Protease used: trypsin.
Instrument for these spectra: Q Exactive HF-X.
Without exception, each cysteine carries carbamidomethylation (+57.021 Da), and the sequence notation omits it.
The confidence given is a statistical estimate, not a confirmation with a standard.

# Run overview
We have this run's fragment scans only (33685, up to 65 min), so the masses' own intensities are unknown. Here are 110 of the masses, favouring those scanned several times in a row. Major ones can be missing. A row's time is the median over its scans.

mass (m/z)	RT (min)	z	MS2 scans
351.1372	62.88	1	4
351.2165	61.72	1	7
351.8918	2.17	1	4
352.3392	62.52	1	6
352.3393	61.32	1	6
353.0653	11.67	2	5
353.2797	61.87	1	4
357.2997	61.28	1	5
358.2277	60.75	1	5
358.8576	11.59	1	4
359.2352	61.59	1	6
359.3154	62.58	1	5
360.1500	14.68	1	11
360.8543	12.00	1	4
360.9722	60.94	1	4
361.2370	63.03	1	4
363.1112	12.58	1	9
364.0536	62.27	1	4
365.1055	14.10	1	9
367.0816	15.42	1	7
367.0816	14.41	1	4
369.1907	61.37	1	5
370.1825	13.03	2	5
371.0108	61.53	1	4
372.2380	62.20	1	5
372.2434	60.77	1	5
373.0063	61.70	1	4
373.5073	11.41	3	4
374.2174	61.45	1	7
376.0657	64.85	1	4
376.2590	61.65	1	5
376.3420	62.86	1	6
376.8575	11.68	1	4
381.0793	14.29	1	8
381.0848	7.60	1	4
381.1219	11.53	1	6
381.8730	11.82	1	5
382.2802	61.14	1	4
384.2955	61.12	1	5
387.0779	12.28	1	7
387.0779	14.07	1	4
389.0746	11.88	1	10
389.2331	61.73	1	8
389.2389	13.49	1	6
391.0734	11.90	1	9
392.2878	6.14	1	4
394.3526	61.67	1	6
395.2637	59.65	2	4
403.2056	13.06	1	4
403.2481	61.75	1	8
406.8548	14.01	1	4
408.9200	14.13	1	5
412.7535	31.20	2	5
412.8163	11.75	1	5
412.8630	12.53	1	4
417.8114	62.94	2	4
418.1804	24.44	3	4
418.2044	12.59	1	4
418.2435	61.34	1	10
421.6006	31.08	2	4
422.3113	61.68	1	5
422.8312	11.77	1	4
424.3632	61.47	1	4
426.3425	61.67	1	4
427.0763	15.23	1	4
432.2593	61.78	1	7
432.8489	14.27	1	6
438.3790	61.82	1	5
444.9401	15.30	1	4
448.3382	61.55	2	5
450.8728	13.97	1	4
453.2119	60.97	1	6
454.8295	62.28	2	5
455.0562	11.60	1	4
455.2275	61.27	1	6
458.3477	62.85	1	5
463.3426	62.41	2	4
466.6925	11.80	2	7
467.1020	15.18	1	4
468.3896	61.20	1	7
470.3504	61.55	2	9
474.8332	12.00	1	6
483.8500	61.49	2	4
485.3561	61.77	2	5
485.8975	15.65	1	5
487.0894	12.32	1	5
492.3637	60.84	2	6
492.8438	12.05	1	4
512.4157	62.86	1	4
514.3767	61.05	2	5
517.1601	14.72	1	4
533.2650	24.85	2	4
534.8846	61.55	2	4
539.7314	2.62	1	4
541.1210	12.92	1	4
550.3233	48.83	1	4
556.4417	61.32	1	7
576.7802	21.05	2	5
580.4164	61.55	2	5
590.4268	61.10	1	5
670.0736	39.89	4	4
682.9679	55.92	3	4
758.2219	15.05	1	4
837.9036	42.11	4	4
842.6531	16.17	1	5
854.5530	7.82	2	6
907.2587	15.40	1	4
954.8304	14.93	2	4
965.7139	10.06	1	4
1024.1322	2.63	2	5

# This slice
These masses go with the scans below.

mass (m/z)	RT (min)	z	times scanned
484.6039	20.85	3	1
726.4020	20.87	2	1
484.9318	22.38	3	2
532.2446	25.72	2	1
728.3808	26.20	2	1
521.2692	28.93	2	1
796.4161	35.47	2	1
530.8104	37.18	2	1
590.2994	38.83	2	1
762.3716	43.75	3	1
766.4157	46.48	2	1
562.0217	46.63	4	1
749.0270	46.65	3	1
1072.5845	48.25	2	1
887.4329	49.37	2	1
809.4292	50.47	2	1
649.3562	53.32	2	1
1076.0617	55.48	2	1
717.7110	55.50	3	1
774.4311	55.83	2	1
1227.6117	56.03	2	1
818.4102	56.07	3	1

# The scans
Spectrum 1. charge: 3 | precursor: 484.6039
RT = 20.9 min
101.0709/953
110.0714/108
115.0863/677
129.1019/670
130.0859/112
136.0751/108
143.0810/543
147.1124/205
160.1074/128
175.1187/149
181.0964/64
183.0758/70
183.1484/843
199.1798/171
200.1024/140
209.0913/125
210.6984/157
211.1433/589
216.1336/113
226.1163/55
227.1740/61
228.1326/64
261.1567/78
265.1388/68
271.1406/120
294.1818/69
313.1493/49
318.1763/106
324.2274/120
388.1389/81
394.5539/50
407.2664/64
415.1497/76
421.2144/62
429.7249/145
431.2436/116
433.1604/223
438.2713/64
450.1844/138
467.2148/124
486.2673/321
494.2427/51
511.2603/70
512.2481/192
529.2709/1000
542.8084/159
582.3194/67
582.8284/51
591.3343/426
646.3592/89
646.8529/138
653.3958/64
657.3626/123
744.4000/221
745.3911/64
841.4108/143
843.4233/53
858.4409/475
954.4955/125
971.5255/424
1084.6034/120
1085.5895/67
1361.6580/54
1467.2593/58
Interpretation: AAQPLLNSKPNGNK [almost certain]
Fragment ions: 101.0709 imm. Q | 115.0863 a2 | 129.1019 y1-H2O | 130.0859 y1-NH3 | 143.0810 b2 | 147.1124 y1 | 183.1484 internal-PL-CO | 199.1798 internal-LL-CO | 200.1024 internal-AQ | 211.1433 internal-PL | 216.1336 internal-SK | 226.1163 internal-QP | 227.1740 internal-LL | 228.1326 internal-LN | 261.1567 y2 | 265.1388 y5++ | 271.1406 b3 | 318.1763 y3 | 324.2274 internal-PLL | 421.2144 y8-NH3++ | 429.7249 y8++ | 438.2713 internal-PLLN | 486.2673 y9++ | 512.2481 y5-NH3 | 529.2709 y5 | 542.8084 y10++ | 582.8284 y11-NH3++ | 591.3343 y11++ | 646.3592 y12-H2O++ | 646.8529 y12-NH3++ | 653.3958 internal-PLLNSK | 657.3626 y6 | 744.4000 y7 | 841.4108 y8-NH3 | 858.4409 y8 | 954.4955 y9-NH3 | 971.5255 y9 | 1084.6034 y10

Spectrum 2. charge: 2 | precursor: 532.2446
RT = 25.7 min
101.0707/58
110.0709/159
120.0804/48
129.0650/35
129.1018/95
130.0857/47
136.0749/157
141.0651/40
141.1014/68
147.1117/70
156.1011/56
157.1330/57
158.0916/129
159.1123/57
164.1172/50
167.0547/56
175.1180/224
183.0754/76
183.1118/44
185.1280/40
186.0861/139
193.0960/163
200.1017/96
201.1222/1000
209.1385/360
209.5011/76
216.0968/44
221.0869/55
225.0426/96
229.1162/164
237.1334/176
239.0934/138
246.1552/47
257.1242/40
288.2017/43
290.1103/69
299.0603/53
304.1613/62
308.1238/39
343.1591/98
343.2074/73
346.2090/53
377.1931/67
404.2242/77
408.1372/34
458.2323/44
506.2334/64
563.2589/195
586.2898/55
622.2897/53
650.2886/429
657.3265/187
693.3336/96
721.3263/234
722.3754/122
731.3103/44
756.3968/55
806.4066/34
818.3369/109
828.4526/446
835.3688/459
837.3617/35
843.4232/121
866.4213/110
Interpretation: DINASGEMAR [almost certain]
Fragment ions: 158.0916 y1-NH3 | 175.1180 y1 | 201.1222 a2 | 216.0968 internal-ASG | 229.1162 b2 | 246.1552 y2 | 343.1591 b3 | 377.1931 y3 | 506.2334 y4 | 563.2589 y5 | 650.2886 y6 | 721.3263 y7 | 818.3369 b8 | 835.3688 y8
Likely also present: AGGALATSMQR, charge 2, m/z 531.77; its peaks: 129.0650 b2 | 186.0861 b3 | 257.1242 b4 | 622.2897 y5 | 693.3336 y6

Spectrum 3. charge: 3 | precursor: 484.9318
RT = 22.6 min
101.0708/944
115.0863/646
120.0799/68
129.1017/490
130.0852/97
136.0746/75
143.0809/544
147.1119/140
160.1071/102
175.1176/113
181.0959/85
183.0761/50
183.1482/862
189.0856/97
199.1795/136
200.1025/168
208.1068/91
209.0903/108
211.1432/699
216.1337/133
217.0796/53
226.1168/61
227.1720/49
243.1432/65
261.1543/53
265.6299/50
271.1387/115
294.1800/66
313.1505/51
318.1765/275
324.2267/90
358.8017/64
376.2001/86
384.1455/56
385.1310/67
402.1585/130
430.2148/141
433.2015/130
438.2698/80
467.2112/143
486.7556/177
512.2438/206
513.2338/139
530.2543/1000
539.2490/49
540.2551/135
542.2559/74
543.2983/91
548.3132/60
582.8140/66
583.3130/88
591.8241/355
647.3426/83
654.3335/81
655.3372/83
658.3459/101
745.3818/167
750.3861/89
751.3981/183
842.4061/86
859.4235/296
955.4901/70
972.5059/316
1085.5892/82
Compared with scan 1, the neutral mass is about 0.98 Da heavier. Recurring here: that scan's b2, b3, y1, y2 and y3. Shifted by that mass, divided by the ion's charge: scan 1's y5 to 530.2543, y5++ to 265.6299, y6 to 658.3459, y7 to 745.3818, y8 to 859.4235.
Interpretation: AAQPLLNSKPN(+0.98)GNK [almost certain]
Fragment ions: 101.0708 imm. Q | 115.0863 a2 | 129.1017 y1-H2O | 130.0852 y1-NH3 | 143.0809 b2 | 147.1119 y1 | 183.1482 internal-PL-CO | 199.1795 internal-LL-CO | 200.1025 internal-AQ | 211.1432 internal-PL | 216.1337 internal-SK | 226.1168 internal-QP | 227.1720 internal-LL | 243.1432 a3 | 261.1543 y2 | 265.6299 y5++ | 271.1387 b3 | 318.1765 y3 | 324.2267 internal-PLL | 430.2148 y8++ | 433.2015 y4 | 438.2698 internal-PLLN | 486.7556 y9++ | 530.2543 y5 | 543.2983 y10++ | 582.8140 y11-H2O++ | 583.3130 y11-NH3++ | 591.8241 y11++ | 647.3426 y12-NH3++ | 658.3459 y6 | 745.3818 y7 | 859.4235 y8 | 972.5059 y9 | 1085.5892 y10

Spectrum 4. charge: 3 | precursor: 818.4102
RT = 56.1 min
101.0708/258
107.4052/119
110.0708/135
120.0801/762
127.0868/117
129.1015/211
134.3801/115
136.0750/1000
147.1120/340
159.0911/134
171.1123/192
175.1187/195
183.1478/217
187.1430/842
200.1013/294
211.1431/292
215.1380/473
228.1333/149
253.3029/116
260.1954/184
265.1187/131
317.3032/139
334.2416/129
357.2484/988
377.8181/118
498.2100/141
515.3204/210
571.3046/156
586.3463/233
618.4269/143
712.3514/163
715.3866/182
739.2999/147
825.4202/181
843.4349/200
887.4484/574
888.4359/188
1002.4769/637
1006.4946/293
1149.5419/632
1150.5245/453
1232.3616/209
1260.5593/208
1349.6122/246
Interpretation: TLLDEGTLYVAQFDGDEAGTPLK [almost certain]
Fragment ions: 101.0708 imm. Q | 120.0801 imm. F | 129.1015 y1-H2O | 136.0750 imm. Y | 147.1120 y1 | 171.1123 internal-VA | 183.1478 internal-PL-CO | 187.1430 a2 | 200.1013 internal-AQ | 211.1431 internal-PL | 215.1380 b2 | 260.1954 y2 | 357.2484 y3 | 515.3204 y5 | 586.3463 y6 | 712.3514 b7-H2O | 715.3866 y7 | 825.4202 b8-H2O | 843.4349 b8 | 887.4484 y9 | 1002.4769 y10 | 1006.4946 b9 | 1149.5419 y11 | 1260.5593 y12-NH3

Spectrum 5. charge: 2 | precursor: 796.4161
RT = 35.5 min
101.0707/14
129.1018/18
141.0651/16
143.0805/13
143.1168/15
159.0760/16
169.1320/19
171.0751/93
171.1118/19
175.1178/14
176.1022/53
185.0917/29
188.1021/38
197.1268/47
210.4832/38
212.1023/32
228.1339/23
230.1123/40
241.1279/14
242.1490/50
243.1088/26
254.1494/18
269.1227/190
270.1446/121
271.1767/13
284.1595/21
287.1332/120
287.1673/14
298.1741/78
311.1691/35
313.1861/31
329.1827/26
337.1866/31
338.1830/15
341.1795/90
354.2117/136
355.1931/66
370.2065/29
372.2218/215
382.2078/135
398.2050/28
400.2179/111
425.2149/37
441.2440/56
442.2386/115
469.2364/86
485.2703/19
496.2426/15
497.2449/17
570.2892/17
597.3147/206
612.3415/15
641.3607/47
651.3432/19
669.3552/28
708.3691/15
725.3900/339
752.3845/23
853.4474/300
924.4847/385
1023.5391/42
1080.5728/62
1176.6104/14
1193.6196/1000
Interpretation: unassigned

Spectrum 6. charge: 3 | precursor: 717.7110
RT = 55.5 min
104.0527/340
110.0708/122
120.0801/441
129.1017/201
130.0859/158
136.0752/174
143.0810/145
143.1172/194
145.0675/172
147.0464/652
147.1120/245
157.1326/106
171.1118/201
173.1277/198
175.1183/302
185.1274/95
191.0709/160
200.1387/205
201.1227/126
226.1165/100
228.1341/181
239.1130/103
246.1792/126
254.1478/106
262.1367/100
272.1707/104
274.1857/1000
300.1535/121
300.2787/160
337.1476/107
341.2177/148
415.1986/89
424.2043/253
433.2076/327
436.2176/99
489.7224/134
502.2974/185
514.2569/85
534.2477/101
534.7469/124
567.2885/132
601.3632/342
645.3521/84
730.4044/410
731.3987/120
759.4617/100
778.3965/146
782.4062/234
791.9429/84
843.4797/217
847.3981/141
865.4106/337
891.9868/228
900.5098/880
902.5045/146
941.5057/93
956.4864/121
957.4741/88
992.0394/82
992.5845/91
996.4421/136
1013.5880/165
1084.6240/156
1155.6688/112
Interpretation: QPQVNPNSMAALGIEVIDVR [almost certain]
Fragment ions: 104.0527 imm. M | 143.0810 internal-AA | 143.1172 internal-LG-CO | 157.1326 internal-AL-CO | 171.1118 internal-LG | 175.1183 y1 | 185.1274 internal-AL | 200.1387 internal-QV-CO | 226.1165 b2 | 228.1341 internal-QV | 274.1857 y2 | 300.1535 internal-GIE | 337.1476 b3-NH3 | 436.2176 b4-NH3 | 502.2974 y4 | 567.2885 b5 | 601.3632 y5 | 730.4044 y6 | 843.4797 y7 | 847.3981 b8-H2O | 865.4106 b8 | 900.5098 y8 | 996.4421 b9 | 1013.5880 y9 | 1084.6240 y10 | 1155.6688 y11

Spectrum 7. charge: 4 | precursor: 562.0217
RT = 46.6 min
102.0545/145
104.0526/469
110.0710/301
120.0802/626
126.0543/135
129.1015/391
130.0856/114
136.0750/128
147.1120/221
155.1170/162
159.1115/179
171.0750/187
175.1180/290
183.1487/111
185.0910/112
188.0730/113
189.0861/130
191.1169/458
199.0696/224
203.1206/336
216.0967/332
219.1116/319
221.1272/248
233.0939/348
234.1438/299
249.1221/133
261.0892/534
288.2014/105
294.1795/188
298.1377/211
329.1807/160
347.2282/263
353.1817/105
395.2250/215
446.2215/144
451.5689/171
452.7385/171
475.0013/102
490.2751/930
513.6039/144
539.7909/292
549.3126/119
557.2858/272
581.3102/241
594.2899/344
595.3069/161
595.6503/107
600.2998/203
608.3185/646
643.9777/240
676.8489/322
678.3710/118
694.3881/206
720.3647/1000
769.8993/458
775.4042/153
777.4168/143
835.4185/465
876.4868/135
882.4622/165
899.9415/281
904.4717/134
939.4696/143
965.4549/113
Interpretation: ESVMEMVSHHFRPEFINR [almost certain]
Fragment ions: 102.0545 a1 | 104.0526 imm. M | 110.0710 imm. H | 120.0802 imm. F | 175.1180 y1 | 189.0861 a2 | 199.0696 b2-H2O | 233.0939 internal-ME-CO | 261.0892 internal-ME | 298.1377 b3-H2O | 451.5689 y10+++ | 513.6039 y12+++ | 539.7909 y8++ | 549.3126 y4 | 557.2858 y13+++ | 600.2998 y14+++ | 608.3185 y9++ | 643.9777 y15+++ | 676.8489 y10++ | 720.3647 y11++ | 769.8993 y12++ | 775.4042 y6 | 835.4185 y13++ | 899.9415 y14++ | 965.4549 y15++

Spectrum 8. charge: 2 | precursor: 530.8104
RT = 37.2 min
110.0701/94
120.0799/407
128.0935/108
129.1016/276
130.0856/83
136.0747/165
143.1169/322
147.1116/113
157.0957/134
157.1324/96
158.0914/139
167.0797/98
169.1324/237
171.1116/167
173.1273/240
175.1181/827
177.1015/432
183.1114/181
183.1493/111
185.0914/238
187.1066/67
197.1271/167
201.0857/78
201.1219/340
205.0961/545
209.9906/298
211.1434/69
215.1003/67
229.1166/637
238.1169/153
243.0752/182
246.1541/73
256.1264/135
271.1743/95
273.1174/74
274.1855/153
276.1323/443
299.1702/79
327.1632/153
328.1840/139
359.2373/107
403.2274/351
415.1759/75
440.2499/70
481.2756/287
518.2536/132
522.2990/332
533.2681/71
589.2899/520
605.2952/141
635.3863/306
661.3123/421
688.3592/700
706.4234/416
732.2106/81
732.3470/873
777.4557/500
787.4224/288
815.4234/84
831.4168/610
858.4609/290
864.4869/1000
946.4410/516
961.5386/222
Interpretation: VPSAALYIAR [almost certain]
Fragment ions: 136.0747 imm. Y | 158.0914 y1-NH3 | 169.1324 a2 | 175.1181 y1 | 197.1271 b2 | 238.1169 internal-PSA-H2O | 246.1541 y2 | 256.1264 internal-PSA | 327.1632 internal-PSAA | 359.2373 y3 | 440.2499 internal-PSAAL | 481.2756 y9++ | 522.2990 y4 | 635.3863 y5 | 706.4234 y6 | 777.4557 y7 | 864.4869 y8 | 961.5386 y9

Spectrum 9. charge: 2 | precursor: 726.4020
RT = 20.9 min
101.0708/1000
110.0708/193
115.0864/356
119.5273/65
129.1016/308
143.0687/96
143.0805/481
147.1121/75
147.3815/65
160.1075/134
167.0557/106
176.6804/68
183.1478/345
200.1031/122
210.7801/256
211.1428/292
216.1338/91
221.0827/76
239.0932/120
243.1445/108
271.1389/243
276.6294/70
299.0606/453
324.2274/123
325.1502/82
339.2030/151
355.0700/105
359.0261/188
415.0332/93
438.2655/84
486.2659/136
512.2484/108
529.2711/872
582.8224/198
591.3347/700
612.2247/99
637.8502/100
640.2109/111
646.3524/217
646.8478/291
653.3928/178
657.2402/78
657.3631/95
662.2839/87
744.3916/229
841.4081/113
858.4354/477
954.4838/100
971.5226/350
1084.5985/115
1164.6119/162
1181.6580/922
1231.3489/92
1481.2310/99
Same neutral mass as scan 1, at another charge and at about the same time. Recurring here: scan 1's y5, y6, y7, y8, y9, y9++, y10 and y11++.
Interpretation: AAQPLLNSKPNGNK [almost certain]
Fragment ions: 101.0708 imm. Q | 115.0864 a2 | 129.1016 y1-H2O | 143.0805 b2 | 147.1121 y1 | 183.1478 internal-PL-CO | 200.1031 internal-AQ | 211.1428 internal-PL | 216.1338 internal-SK | 243.1445 a3 | 271.1389 b3 | 324.2274 internal-PLL | 339.2030 internal-QPL | 438.2655 internal-PLLN | 486.2659 y9++ | 512.2484 y5-NH3 | 529.2711 y5 | 582.8224 y11-NH3++ | 591.3347 y11++ | 646.3524 y12-H2O++ | 646.8478 y12-NH3++ | 653.3928 internal-PLLNSK | 657.3631 y6 | 744.3916 y7 | 841.4081 y8-NH3 | 858.4354 y8 | 954.4838 y9-NH3 | 971.5226 y9 | 1084.5985 y10 | 1181.6580 y11

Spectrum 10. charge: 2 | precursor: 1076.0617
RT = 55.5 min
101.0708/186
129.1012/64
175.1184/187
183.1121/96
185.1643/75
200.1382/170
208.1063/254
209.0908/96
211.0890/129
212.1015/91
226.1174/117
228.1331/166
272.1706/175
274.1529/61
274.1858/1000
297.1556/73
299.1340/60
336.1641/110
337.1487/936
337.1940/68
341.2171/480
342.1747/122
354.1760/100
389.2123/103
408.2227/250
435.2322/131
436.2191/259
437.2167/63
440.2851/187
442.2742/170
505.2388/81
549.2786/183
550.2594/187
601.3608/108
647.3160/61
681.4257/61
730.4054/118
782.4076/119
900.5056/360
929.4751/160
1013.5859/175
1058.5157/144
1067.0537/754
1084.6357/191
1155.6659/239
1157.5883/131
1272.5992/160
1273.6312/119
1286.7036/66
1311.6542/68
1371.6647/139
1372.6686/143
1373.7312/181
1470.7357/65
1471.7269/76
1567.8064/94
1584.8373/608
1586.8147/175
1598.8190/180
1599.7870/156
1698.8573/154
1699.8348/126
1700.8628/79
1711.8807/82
The same neutral mass as scan 6, in a different charge state and at about the same time. Recurring here: that scan's y1, y2, y5, y6, y8, y9, y10 and y11.
Interpretation: QPQVNPNSMAALGIEVIDVR [almost certain]
Fragment ions: 101.0708 a1 | 175.1184 y1 | 200.1382 internal-QV-CO | 208.1063 b2-H2O | 209.0908 b2-NH3 | 212.1015 internal-NP | 226.1174 b2 | 228.1331 internal-QV | 274.1858 y2 | 299.1340 internal-PNS | 336.1641 b3-H2O | 337.1487 b3-NH3 | 342.1747 internal-QVN | 354.1760 b3 | 389.2123 y3 | 435.2322 b4-H2O | 436.2191 b4-NH3 | 549.2786 b5-H2O | 550.2594 b5-NH3 | 601.3608 y5 | 647.3160 b6-NH3 | 730.4054 y6 | 900.5056 y8 | 1013.5859 y9 | 1067.0537 parent-H2O++ | 1084.6357 y10 | 1155.6659 y11 | 1286.7036 y12 | 1373.7312 y13 | 1470.7357 y14-NH3 | 1471.7269 y14-NH3 isotope | 1567.8064 y15-NH3 | 1584.8373 y15 | 1698.8573 y16

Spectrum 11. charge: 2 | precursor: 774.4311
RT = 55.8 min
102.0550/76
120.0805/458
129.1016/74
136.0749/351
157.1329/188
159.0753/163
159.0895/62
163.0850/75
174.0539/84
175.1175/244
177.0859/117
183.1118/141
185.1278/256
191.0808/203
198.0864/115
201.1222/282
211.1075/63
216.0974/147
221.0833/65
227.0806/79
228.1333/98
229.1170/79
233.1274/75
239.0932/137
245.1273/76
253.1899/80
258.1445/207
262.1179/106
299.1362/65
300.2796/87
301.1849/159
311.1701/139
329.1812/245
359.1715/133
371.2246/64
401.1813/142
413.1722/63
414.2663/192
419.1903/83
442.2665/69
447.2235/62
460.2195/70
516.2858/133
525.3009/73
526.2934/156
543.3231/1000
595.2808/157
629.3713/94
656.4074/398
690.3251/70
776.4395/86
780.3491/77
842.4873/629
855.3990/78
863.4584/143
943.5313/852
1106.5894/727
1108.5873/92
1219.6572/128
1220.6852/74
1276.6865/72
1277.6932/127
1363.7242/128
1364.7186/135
Interpretation: LASGLYTWLPTGLR [almost certain]
Fragment ions: 136.0749 imm. Y | 157.1329 a2 | 159.0753 internal-AS | 159.0895 imm. W | 175.1175 y1 | 185.1278 b2 | 198.0864 internal-ASG-H2O | 216.0974 internal-ASG | 258.1445 internal-SGL | 301.1849 a4 | 311.1701 b4-H2O | 329.1812 b4 | 414.2663 a5 | 442.2665 b5 | 526.2934 y5-NH3 | 543.3231 y5 | 656.4074 y6 | 842.4873 y7 | 943.5313 y8 | 1106.5894 y9 | 1276.6865 y11 | 1363.7242 y12 | 1364.7186 y12 isotope

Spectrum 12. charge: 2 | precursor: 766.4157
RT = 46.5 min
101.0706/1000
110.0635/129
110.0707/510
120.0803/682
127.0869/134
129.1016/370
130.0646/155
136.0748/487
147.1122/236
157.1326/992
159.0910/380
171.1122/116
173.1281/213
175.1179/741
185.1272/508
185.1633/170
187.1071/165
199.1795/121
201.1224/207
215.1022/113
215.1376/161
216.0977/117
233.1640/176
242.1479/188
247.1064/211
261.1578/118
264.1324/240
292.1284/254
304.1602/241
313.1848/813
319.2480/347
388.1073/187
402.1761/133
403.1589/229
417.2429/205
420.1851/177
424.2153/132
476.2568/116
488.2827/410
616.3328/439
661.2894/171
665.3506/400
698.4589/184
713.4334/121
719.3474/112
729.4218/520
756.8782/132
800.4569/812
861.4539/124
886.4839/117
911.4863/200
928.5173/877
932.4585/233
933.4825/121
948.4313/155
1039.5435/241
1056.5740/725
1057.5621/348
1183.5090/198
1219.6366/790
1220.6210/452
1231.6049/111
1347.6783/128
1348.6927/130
Interpretation: AIQYQQALQALER [almost certain]
Fragment ions: 101.0706 imm. Q | 136.0748 imm. Y | 157.1326 a2 | 175.1179 y1 | 185.1272 b2 | 242.1479 internal-IQ | 264.1324 internal-QY-CO | 292.1284 internal-QY | 304.1602 y2 | 313.1848 b3 | 417.2429 y3 | 420.1851 internal-QYQ | 488.2827 y4 | 616.3328 y5 | 665.3506 y11-H2O++ | 729.4218 y6 | 800.4569 y7 | 911.4863 y8-NH3 | 928.5173 y8 | 1039.5435 y9-NH3 | 1056.5740 y9 | 1219.6366 y10

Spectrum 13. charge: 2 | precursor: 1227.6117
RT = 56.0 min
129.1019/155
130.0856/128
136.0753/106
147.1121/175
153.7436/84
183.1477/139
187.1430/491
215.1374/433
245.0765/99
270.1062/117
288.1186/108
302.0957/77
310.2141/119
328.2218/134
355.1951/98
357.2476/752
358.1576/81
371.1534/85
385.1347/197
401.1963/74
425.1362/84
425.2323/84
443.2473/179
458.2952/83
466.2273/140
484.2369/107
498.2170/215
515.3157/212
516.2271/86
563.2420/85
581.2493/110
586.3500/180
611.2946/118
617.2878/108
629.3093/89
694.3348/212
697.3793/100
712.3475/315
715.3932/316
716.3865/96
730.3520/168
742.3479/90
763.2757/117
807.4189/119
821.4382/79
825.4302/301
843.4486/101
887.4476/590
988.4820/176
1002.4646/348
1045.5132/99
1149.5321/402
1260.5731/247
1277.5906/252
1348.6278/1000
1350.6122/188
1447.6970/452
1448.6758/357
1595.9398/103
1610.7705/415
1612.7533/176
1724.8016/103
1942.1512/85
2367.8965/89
Interpretation: TLLDEGTLYVAQFDGDEAGTPLK selected as M+1 [almost certain]
Fragment ions: 129.1019 y1-H2O | 130.0856 y1-NH3 | 136.0753 imm. Y | 147.1121 y1 | 187.1430 a2 | 215.1374 b2 | 245.0765 internal-DE | 270.1062 internal-EGT-H2O | 288.1186 internal-EGT | 302.0957 internal-DEG | 310.2141 b3-H2O | 328.2218 b3 | 357.2476 y3 | 358.1576 internal-LDE | 425.2323 b4-H2O | 443.2473 b4 | 458.2952 y4 | 515.3157 y5 | 586.3500 y6 | 611.2946 b6-H2O | 629.3093 b6 | 697.3793 y7-H2O | 712.3475 b7-H2O | 715.3932 y7 | 730.3520 b7 | 825.4302 b8-H2O | 843.4486 b8 | 887.4476 y9 | 988.4820 b9-H2O | 1002.4646 y10 | 1149.5321 y11 | 1260.5731 y12-NH3 | 1277.5906 y12 | 1348.6278 y13 | 1447.6970 y14 | 1610.7705 y15

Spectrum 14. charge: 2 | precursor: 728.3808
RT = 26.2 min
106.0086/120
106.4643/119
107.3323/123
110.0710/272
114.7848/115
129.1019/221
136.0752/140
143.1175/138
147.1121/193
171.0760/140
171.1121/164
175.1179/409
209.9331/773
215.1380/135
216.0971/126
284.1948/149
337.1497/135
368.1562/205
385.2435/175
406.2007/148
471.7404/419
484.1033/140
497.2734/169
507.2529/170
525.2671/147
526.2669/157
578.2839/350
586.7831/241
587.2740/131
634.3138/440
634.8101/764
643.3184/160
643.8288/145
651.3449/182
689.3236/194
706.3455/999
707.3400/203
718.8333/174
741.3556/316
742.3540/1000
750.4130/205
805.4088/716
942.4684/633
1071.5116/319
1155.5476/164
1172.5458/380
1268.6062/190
Interpretation: GLITEHVQATGSSR [almost certain]
Fragment ions: 110.0710 imm. H | 143.1175 a2 | 171.1121 b2 | 175.1179 y1 | 215.1380 internal-IT | 284.1948 b3 | 368.1562 internal-TEH | 385.2435 b4 | 406.2007 y4 | 471.7404 y9++ | 507.2529 y5 | 578.2839 y6 | 586.7831 y11++ | 634.3138 y12-H2O++ | 634.8101 y12-NH3++ | 643.3184 y12++ | 651.3449 b6 | 689.3236 y7-NH3 | 706.3455 y7 | 750.4130 b7 | 805.4088 y8 | 942.4684 y9 | 1071.5116 y10 | 1155.5476 y11-NH3 | 1172.5458 y11 | 1268.6062 y12-NH3

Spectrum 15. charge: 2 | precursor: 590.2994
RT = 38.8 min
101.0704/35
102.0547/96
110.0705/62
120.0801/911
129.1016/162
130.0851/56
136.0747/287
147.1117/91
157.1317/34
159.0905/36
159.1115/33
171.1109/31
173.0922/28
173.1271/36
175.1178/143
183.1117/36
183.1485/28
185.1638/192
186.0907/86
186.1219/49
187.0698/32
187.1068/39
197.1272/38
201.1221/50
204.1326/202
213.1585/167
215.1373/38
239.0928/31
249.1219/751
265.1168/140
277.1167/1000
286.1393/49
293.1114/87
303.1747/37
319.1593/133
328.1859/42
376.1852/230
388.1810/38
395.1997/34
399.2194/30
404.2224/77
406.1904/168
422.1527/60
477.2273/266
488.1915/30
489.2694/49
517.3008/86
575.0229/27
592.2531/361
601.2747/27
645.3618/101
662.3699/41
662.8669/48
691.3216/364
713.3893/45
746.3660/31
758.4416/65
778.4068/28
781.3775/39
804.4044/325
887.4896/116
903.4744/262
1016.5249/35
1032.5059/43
Interpretation: FEVLVDASDGK [almost certain]
Fragment ions: 102.0547 imm. E | 120.0801 imm. F | 129.1016 y1-H2O | 130.0851 y1-NH3 | 147.1117 y1 | 185.1638 internal-VL-CO | 186.1219 y2-H2O | 187.0698 internal-DA | 187.1068 y2-NH3 | 204.1326 y2 | 213.1585 internal-VL | 249.1219 a2 | 277.1167 b2 | 286.1393 internal-VDA | 319.1593 y3 | 328.1859 internal-LVD | 376.1852 b3 | 388.1810 y4-H2O | 399.2194 internal-LVDA | 406.1904 y4 | 477.2273 y5 | 489.2694 b4 | 592.2531 y6 | 691.3216 y7 | 804.4044 y8 | 903.4744 y9 | 1032.5059 y10

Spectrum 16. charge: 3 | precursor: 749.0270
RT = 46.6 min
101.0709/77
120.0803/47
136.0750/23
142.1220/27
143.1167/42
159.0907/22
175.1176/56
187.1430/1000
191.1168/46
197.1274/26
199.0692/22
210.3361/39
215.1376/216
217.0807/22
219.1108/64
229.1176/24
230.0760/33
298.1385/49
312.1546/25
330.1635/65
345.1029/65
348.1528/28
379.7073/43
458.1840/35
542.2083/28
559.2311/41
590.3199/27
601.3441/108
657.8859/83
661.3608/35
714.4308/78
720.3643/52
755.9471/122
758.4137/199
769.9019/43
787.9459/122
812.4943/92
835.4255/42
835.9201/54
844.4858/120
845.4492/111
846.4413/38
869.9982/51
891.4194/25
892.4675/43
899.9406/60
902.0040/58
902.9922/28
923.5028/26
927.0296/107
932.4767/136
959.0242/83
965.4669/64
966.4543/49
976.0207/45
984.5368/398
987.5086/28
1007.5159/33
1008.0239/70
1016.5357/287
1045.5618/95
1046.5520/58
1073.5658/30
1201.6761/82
The same neutral mass as scan 7, in a different charge state and at about the same time. The peaks in common include scan 7's y1, y11++, y12++, y13++, y14++ and y15++.
Interpretation: ESVMEMVSHHFRPEFINR [highly likely]
Fragment ions: 120.0803 imm. F | 175.1176 y1 | 199.0692 b2-H2O | 217.0807 b2 | 298.1385 b3-H2O | 720.3643 y11++ | 769.9019 y12++ | 835.4255 y13++ | 835.9201 y13++ isotope | 891.4194 y14-NH3++ | 899.9406 y14++ | 965.4669 y15++

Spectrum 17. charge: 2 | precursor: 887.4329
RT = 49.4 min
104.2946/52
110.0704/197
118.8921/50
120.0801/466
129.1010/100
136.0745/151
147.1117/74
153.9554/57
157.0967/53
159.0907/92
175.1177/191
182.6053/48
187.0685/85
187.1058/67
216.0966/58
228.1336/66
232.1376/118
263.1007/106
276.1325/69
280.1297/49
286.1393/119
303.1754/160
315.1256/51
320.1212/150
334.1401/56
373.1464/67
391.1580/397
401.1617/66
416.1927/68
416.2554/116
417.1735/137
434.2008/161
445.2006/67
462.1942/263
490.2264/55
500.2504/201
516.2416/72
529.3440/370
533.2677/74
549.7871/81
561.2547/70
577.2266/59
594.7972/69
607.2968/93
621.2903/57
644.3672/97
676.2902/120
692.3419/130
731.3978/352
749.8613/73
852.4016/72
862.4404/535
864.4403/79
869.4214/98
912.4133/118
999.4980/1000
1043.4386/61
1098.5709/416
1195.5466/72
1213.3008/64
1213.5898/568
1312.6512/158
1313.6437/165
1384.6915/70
Interpretation: AGFDAVDVHMSDLLAGR [almost certain]
Fragment ions: 110.0704 imm. H | 120.0801 imm. F | 175.1177 y1 | 187.0685 internal-DA | 232.1376 y2 | 263.1007 internal-FD | 276.1325 b3 | 286.1393 internal-DAV | 303.1754 y3 | 320.1212 internal-GFD | 373.1464 b4-H2O | 391.1580 b4 | 401.1617 internal-DAVD | 416.2554 y4 | 434.2008 a5 | 462.1942 b5 | 500.2504 y9++ | 529.3440 y5 | 533.2677 a6 | 549.7871 y10++ | 561.2547 b6 | 607.2968 y11++ | 644.3672 y6 | 676.2902 b7 | 692.3419 y13++ | 731.3978 y7 | 749.8613 y14++ | 862.4404 y8 | 912.4133 b9 | 999.4980 y9 | 1043.4386 b10 | 1098.5709 y10 | 1213.5898 y11 | 1312.6512 y12 | 1313.6437 y12 isotope

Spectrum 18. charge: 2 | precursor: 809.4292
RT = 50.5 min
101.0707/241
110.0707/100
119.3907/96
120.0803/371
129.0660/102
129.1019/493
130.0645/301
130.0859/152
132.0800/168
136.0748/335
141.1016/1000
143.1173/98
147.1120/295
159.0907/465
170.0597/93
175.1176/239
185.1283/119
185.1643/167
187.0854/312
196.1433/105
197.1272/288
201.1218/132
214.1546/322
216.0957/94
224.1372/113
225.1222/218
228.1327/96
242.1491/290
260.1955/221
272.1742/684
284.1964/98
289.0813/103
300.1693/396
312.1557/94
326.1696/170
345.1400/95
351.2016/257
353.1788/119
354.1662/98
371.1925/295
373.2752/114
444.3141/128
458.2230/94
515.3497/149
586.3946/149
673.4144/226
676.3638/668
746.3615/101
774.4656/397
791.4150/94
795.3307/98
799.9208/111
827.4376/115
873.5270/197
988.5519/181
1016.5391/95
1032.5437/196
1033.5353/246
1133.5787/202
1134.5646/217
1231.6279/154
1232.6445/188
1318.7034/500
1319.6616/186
Interpretation: LWSDQDVTSAAALLK [almost certain]
Fragment ions: 101.0707 imm. Q | 129.1019 y1-H2O | 130.0859 y1-NH3 | 147.1120 y1 | 159.0907 imm. W | 260.1955 y2 | 272.1742 a2 | 300.1693 b2 | 373.2752 y3 | 444.3141 y4 | 515.3497 y5 | 586.3946 y6 | 673.4144 y7 | 774.4656 y8 | 873.5270 y9 | 988.5519 y10 | 1231.6279 y12 | 1318.7034 y13

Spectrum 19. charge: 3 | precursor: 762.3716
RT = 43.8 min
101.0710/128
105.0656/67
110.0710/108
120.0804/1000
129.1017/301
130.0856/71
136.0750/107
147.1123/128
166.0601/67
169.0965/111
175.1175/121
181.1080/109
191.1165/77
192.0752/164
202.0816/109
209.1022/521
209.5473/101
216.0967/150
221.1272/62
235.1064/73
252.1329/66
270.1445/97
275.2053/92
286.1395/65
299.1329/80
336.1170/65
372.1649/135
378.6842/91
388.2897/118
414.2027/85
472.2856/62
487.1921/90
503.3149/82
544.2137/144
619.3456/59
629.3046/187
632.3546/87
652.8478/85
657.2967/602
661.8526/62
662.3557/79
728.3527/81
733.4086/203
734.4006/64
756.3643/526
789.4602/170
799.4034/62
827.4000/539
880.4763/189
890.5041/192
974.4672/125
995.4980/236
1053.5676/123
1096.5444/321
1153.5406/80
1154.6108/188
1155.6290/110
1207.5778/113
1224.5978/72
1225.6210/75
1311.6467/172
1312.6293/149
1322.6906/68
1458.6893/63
Interpretation: AHYDGIVAFSQTDFTEDLKK [almost certain]
Fragment ions: 101.0710 imm. Q | 110.0710 imm. H | 120.0804 imm. F | 129.1017 y1-H2O | 130.0856 y1-NH3 | 136.0750 imm. Y | 147.1123 y1 | 181.1080 a2 | 209.1022 b2 | 216.0967 internal-SQ | 235.1064 internal-FS | 275.2053 y2 | 286.1395 internal-DGI | 336.1170 internal-YDG | 372.1649 b3 | 378.6842 b7++ | 388.2897 y3 | 414.2027 b8++ | 487.1921 b4 | 503.3149 y4 | 544.2137 b5 | 629.3046 a6 | 632.3546 y5 | 657.2967 b6 | 733.4086 y6 | 756.3643 b7 | 799.4034 a8 | 827.4000 b8 | 880.4763 y7 | 974.4672 b9 | 995.4980 y8 | 1096.5444 y9 | 1207.5778 y10-NH3 | 1224.5978 y10 | 1311.6467 y11 | 1458.6893 y12

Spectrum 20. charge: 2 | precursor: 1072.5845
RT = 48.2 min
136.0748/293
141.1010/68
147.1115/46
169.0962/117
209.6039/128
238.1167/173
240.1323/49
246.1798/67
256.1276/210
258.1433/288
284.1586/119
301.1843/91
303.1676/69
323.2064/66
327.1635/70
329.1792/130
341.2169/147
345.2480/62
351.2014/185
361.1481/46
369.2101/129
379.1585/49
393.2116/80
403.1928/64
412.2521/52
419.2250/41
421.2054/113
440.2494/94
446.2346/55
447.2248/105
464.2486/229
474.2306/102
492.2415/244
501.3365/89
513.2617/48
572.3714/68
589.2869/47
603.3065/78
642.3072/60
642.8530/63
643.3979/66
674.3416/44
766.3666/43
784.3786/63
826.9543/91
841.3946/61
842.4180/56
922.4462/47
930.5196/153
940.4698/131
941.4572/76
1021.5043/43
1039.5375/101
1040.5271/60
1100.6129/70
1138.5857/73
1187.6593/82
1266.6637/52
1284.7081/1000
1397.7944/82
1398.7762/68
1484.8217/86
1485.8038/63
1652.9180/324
Interpretation: SGLYAPASLPSGLGTEAAGVVVK [almost certain]
Fragment ions: 136.0748 imm. Y | 141.1010 internal-AP-CO | 147.1115 y1 | 169.0962 internal-AP | 238.1167 internal-PAS-H2O | 240.1323 b3-H2O | 246.1798 y2 | 256.1276 internal-PAS | 258.1433 b3 | 327.1635 internal-APAS | 329.1792 internal-GLGT | 345.2480 y3 | 369.2101 internal-PASL | 393.2116 a4 | 403.1928 b4-H2O | 421.2054 b4 | 464.2486 a5 | 474.2306 b5-H2O | 492.2415 b5 | 501.3365 y5 | 513.2617 internal-PSGLGT | 572.3714 y6 | 589.2869 b6 | 642.8530 y14++ | 826.9543 y18++ | 930.5196 y10 | 1100.6129 y12 | 1187.6593 y13 | 1284.7081 y14 | 1397.7944 y15 | 1484.8217 y16 | 1652.9180 y18

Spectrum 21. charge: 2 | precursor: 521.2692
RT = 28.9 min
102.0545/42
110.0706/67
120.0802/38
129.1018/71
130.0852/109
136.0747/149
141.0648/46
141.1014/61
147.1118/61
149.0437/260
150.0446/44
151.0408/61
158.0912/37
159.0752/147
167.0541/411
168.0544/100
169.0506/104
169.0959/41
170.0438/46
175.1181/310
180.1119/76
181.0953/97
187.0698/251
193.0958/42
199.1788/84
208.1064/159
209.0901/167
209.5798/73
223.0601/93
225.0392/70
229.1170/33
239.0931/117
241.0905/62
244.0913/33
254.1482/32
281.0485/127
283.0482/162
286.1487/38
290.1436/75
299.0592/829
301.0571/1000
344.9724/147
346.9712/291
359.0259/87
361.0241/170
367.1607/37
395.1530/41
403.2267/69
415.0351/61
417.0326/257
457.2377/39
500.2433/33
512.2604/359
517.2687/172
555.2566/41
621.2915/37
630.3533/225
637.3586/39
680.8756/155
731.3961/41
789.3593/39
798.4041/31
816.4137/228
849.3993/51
Interpretation: QPGELNIDR [almost certain]
Fragment ions: 102.0545 imm. E | 158.0912 y1-NH3 | 175.1181 y1 | 208.1064 b2-H2O | 209.0901 b2-NH3 | 290.1436 y2 | 395.1530 b4-NH3 | 403.2267 y3 | 457.2377 y8++ | 500.2433 y4-NH3 | 512.2604 parent-H2O++ | 517.2687 y4 | 621.2915 b6-H2O | 630.3533 y5 | 798.4041 y7-H2O | 816.4137 y7 | 849.3993 b8-H2O

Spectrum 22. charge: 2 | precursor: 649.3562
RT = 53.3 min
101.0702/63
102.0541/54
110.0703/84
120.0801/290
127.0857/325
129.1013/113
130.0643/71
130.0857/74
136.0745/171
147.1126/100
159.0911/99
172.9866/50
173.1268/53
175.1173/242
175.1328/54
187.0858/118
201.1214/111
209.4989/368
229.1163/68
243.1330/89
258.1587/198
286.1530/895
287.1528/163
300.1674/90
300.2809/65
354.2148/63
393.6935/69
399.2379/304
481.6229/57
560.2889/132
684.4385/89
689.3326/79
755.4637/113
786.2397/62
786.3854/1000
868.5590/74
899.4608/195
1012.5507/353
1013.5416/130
Interpretation: VWLLPEGAAWR [almost certain]
Fragment ions: 102.0541 imm. E | 159.0911 imm. W | 175.1173 y1 | 258.1587 a2 | 286.1530 b2 | 300.1674 internal-WL | 393.6935 y7++ | 399.2379 b3 | 560.2889 y5 | 689.3326 y6 | 786.3854 y7 | 899.4608 y8 | 1012.5507 y9

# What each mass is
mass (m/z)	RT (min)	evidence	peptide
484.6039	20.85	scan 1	AAQPLLNSKPNGNK
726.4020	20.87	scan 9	AAQPLLNSKPNGNK
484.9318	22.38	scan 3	AAQPLLNSKPN(+0.98)GNK
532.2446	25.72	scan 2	DINASGEMAR
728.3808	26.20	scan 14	GLITEHVQATGSSR
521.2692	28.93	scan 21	QPGELNIDR
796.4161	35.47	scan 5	not assigned
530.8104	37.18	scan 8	VPSAALYIAR
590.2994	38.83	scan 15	FEVLVDASDGK
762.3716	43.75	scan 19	AHYDGIVAFSQTDFTEDLKK
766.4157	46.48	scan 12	AIQYQQALQALER
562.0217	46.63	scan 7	ESVMEMVSHHFRPEFINR
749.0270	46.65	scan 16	ESVMEMVSHHFRPEFINR
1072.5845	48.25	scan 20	SGLYAPASLPSGLGTEAAGVVVK
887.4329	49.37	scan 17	AGFDAVDVHMSDLLAGR
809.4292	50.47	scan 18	LWSDQDVTSAAALLK
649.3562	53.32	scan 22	VWLLPEGAAWR
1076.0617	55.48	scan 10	QPQVNPNSMAALGIEVIDVR
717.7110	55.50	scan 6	QPQVNPNSMAALGIEVIDVR
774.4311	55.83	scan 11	LASGLYTWLPTGLR
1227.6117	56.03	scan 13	TLLDEGTLYVAQFDGDEAGTPLK selected as M+1
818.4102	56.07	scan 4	TLLDEGTLYVAQFDGDEAGTPLK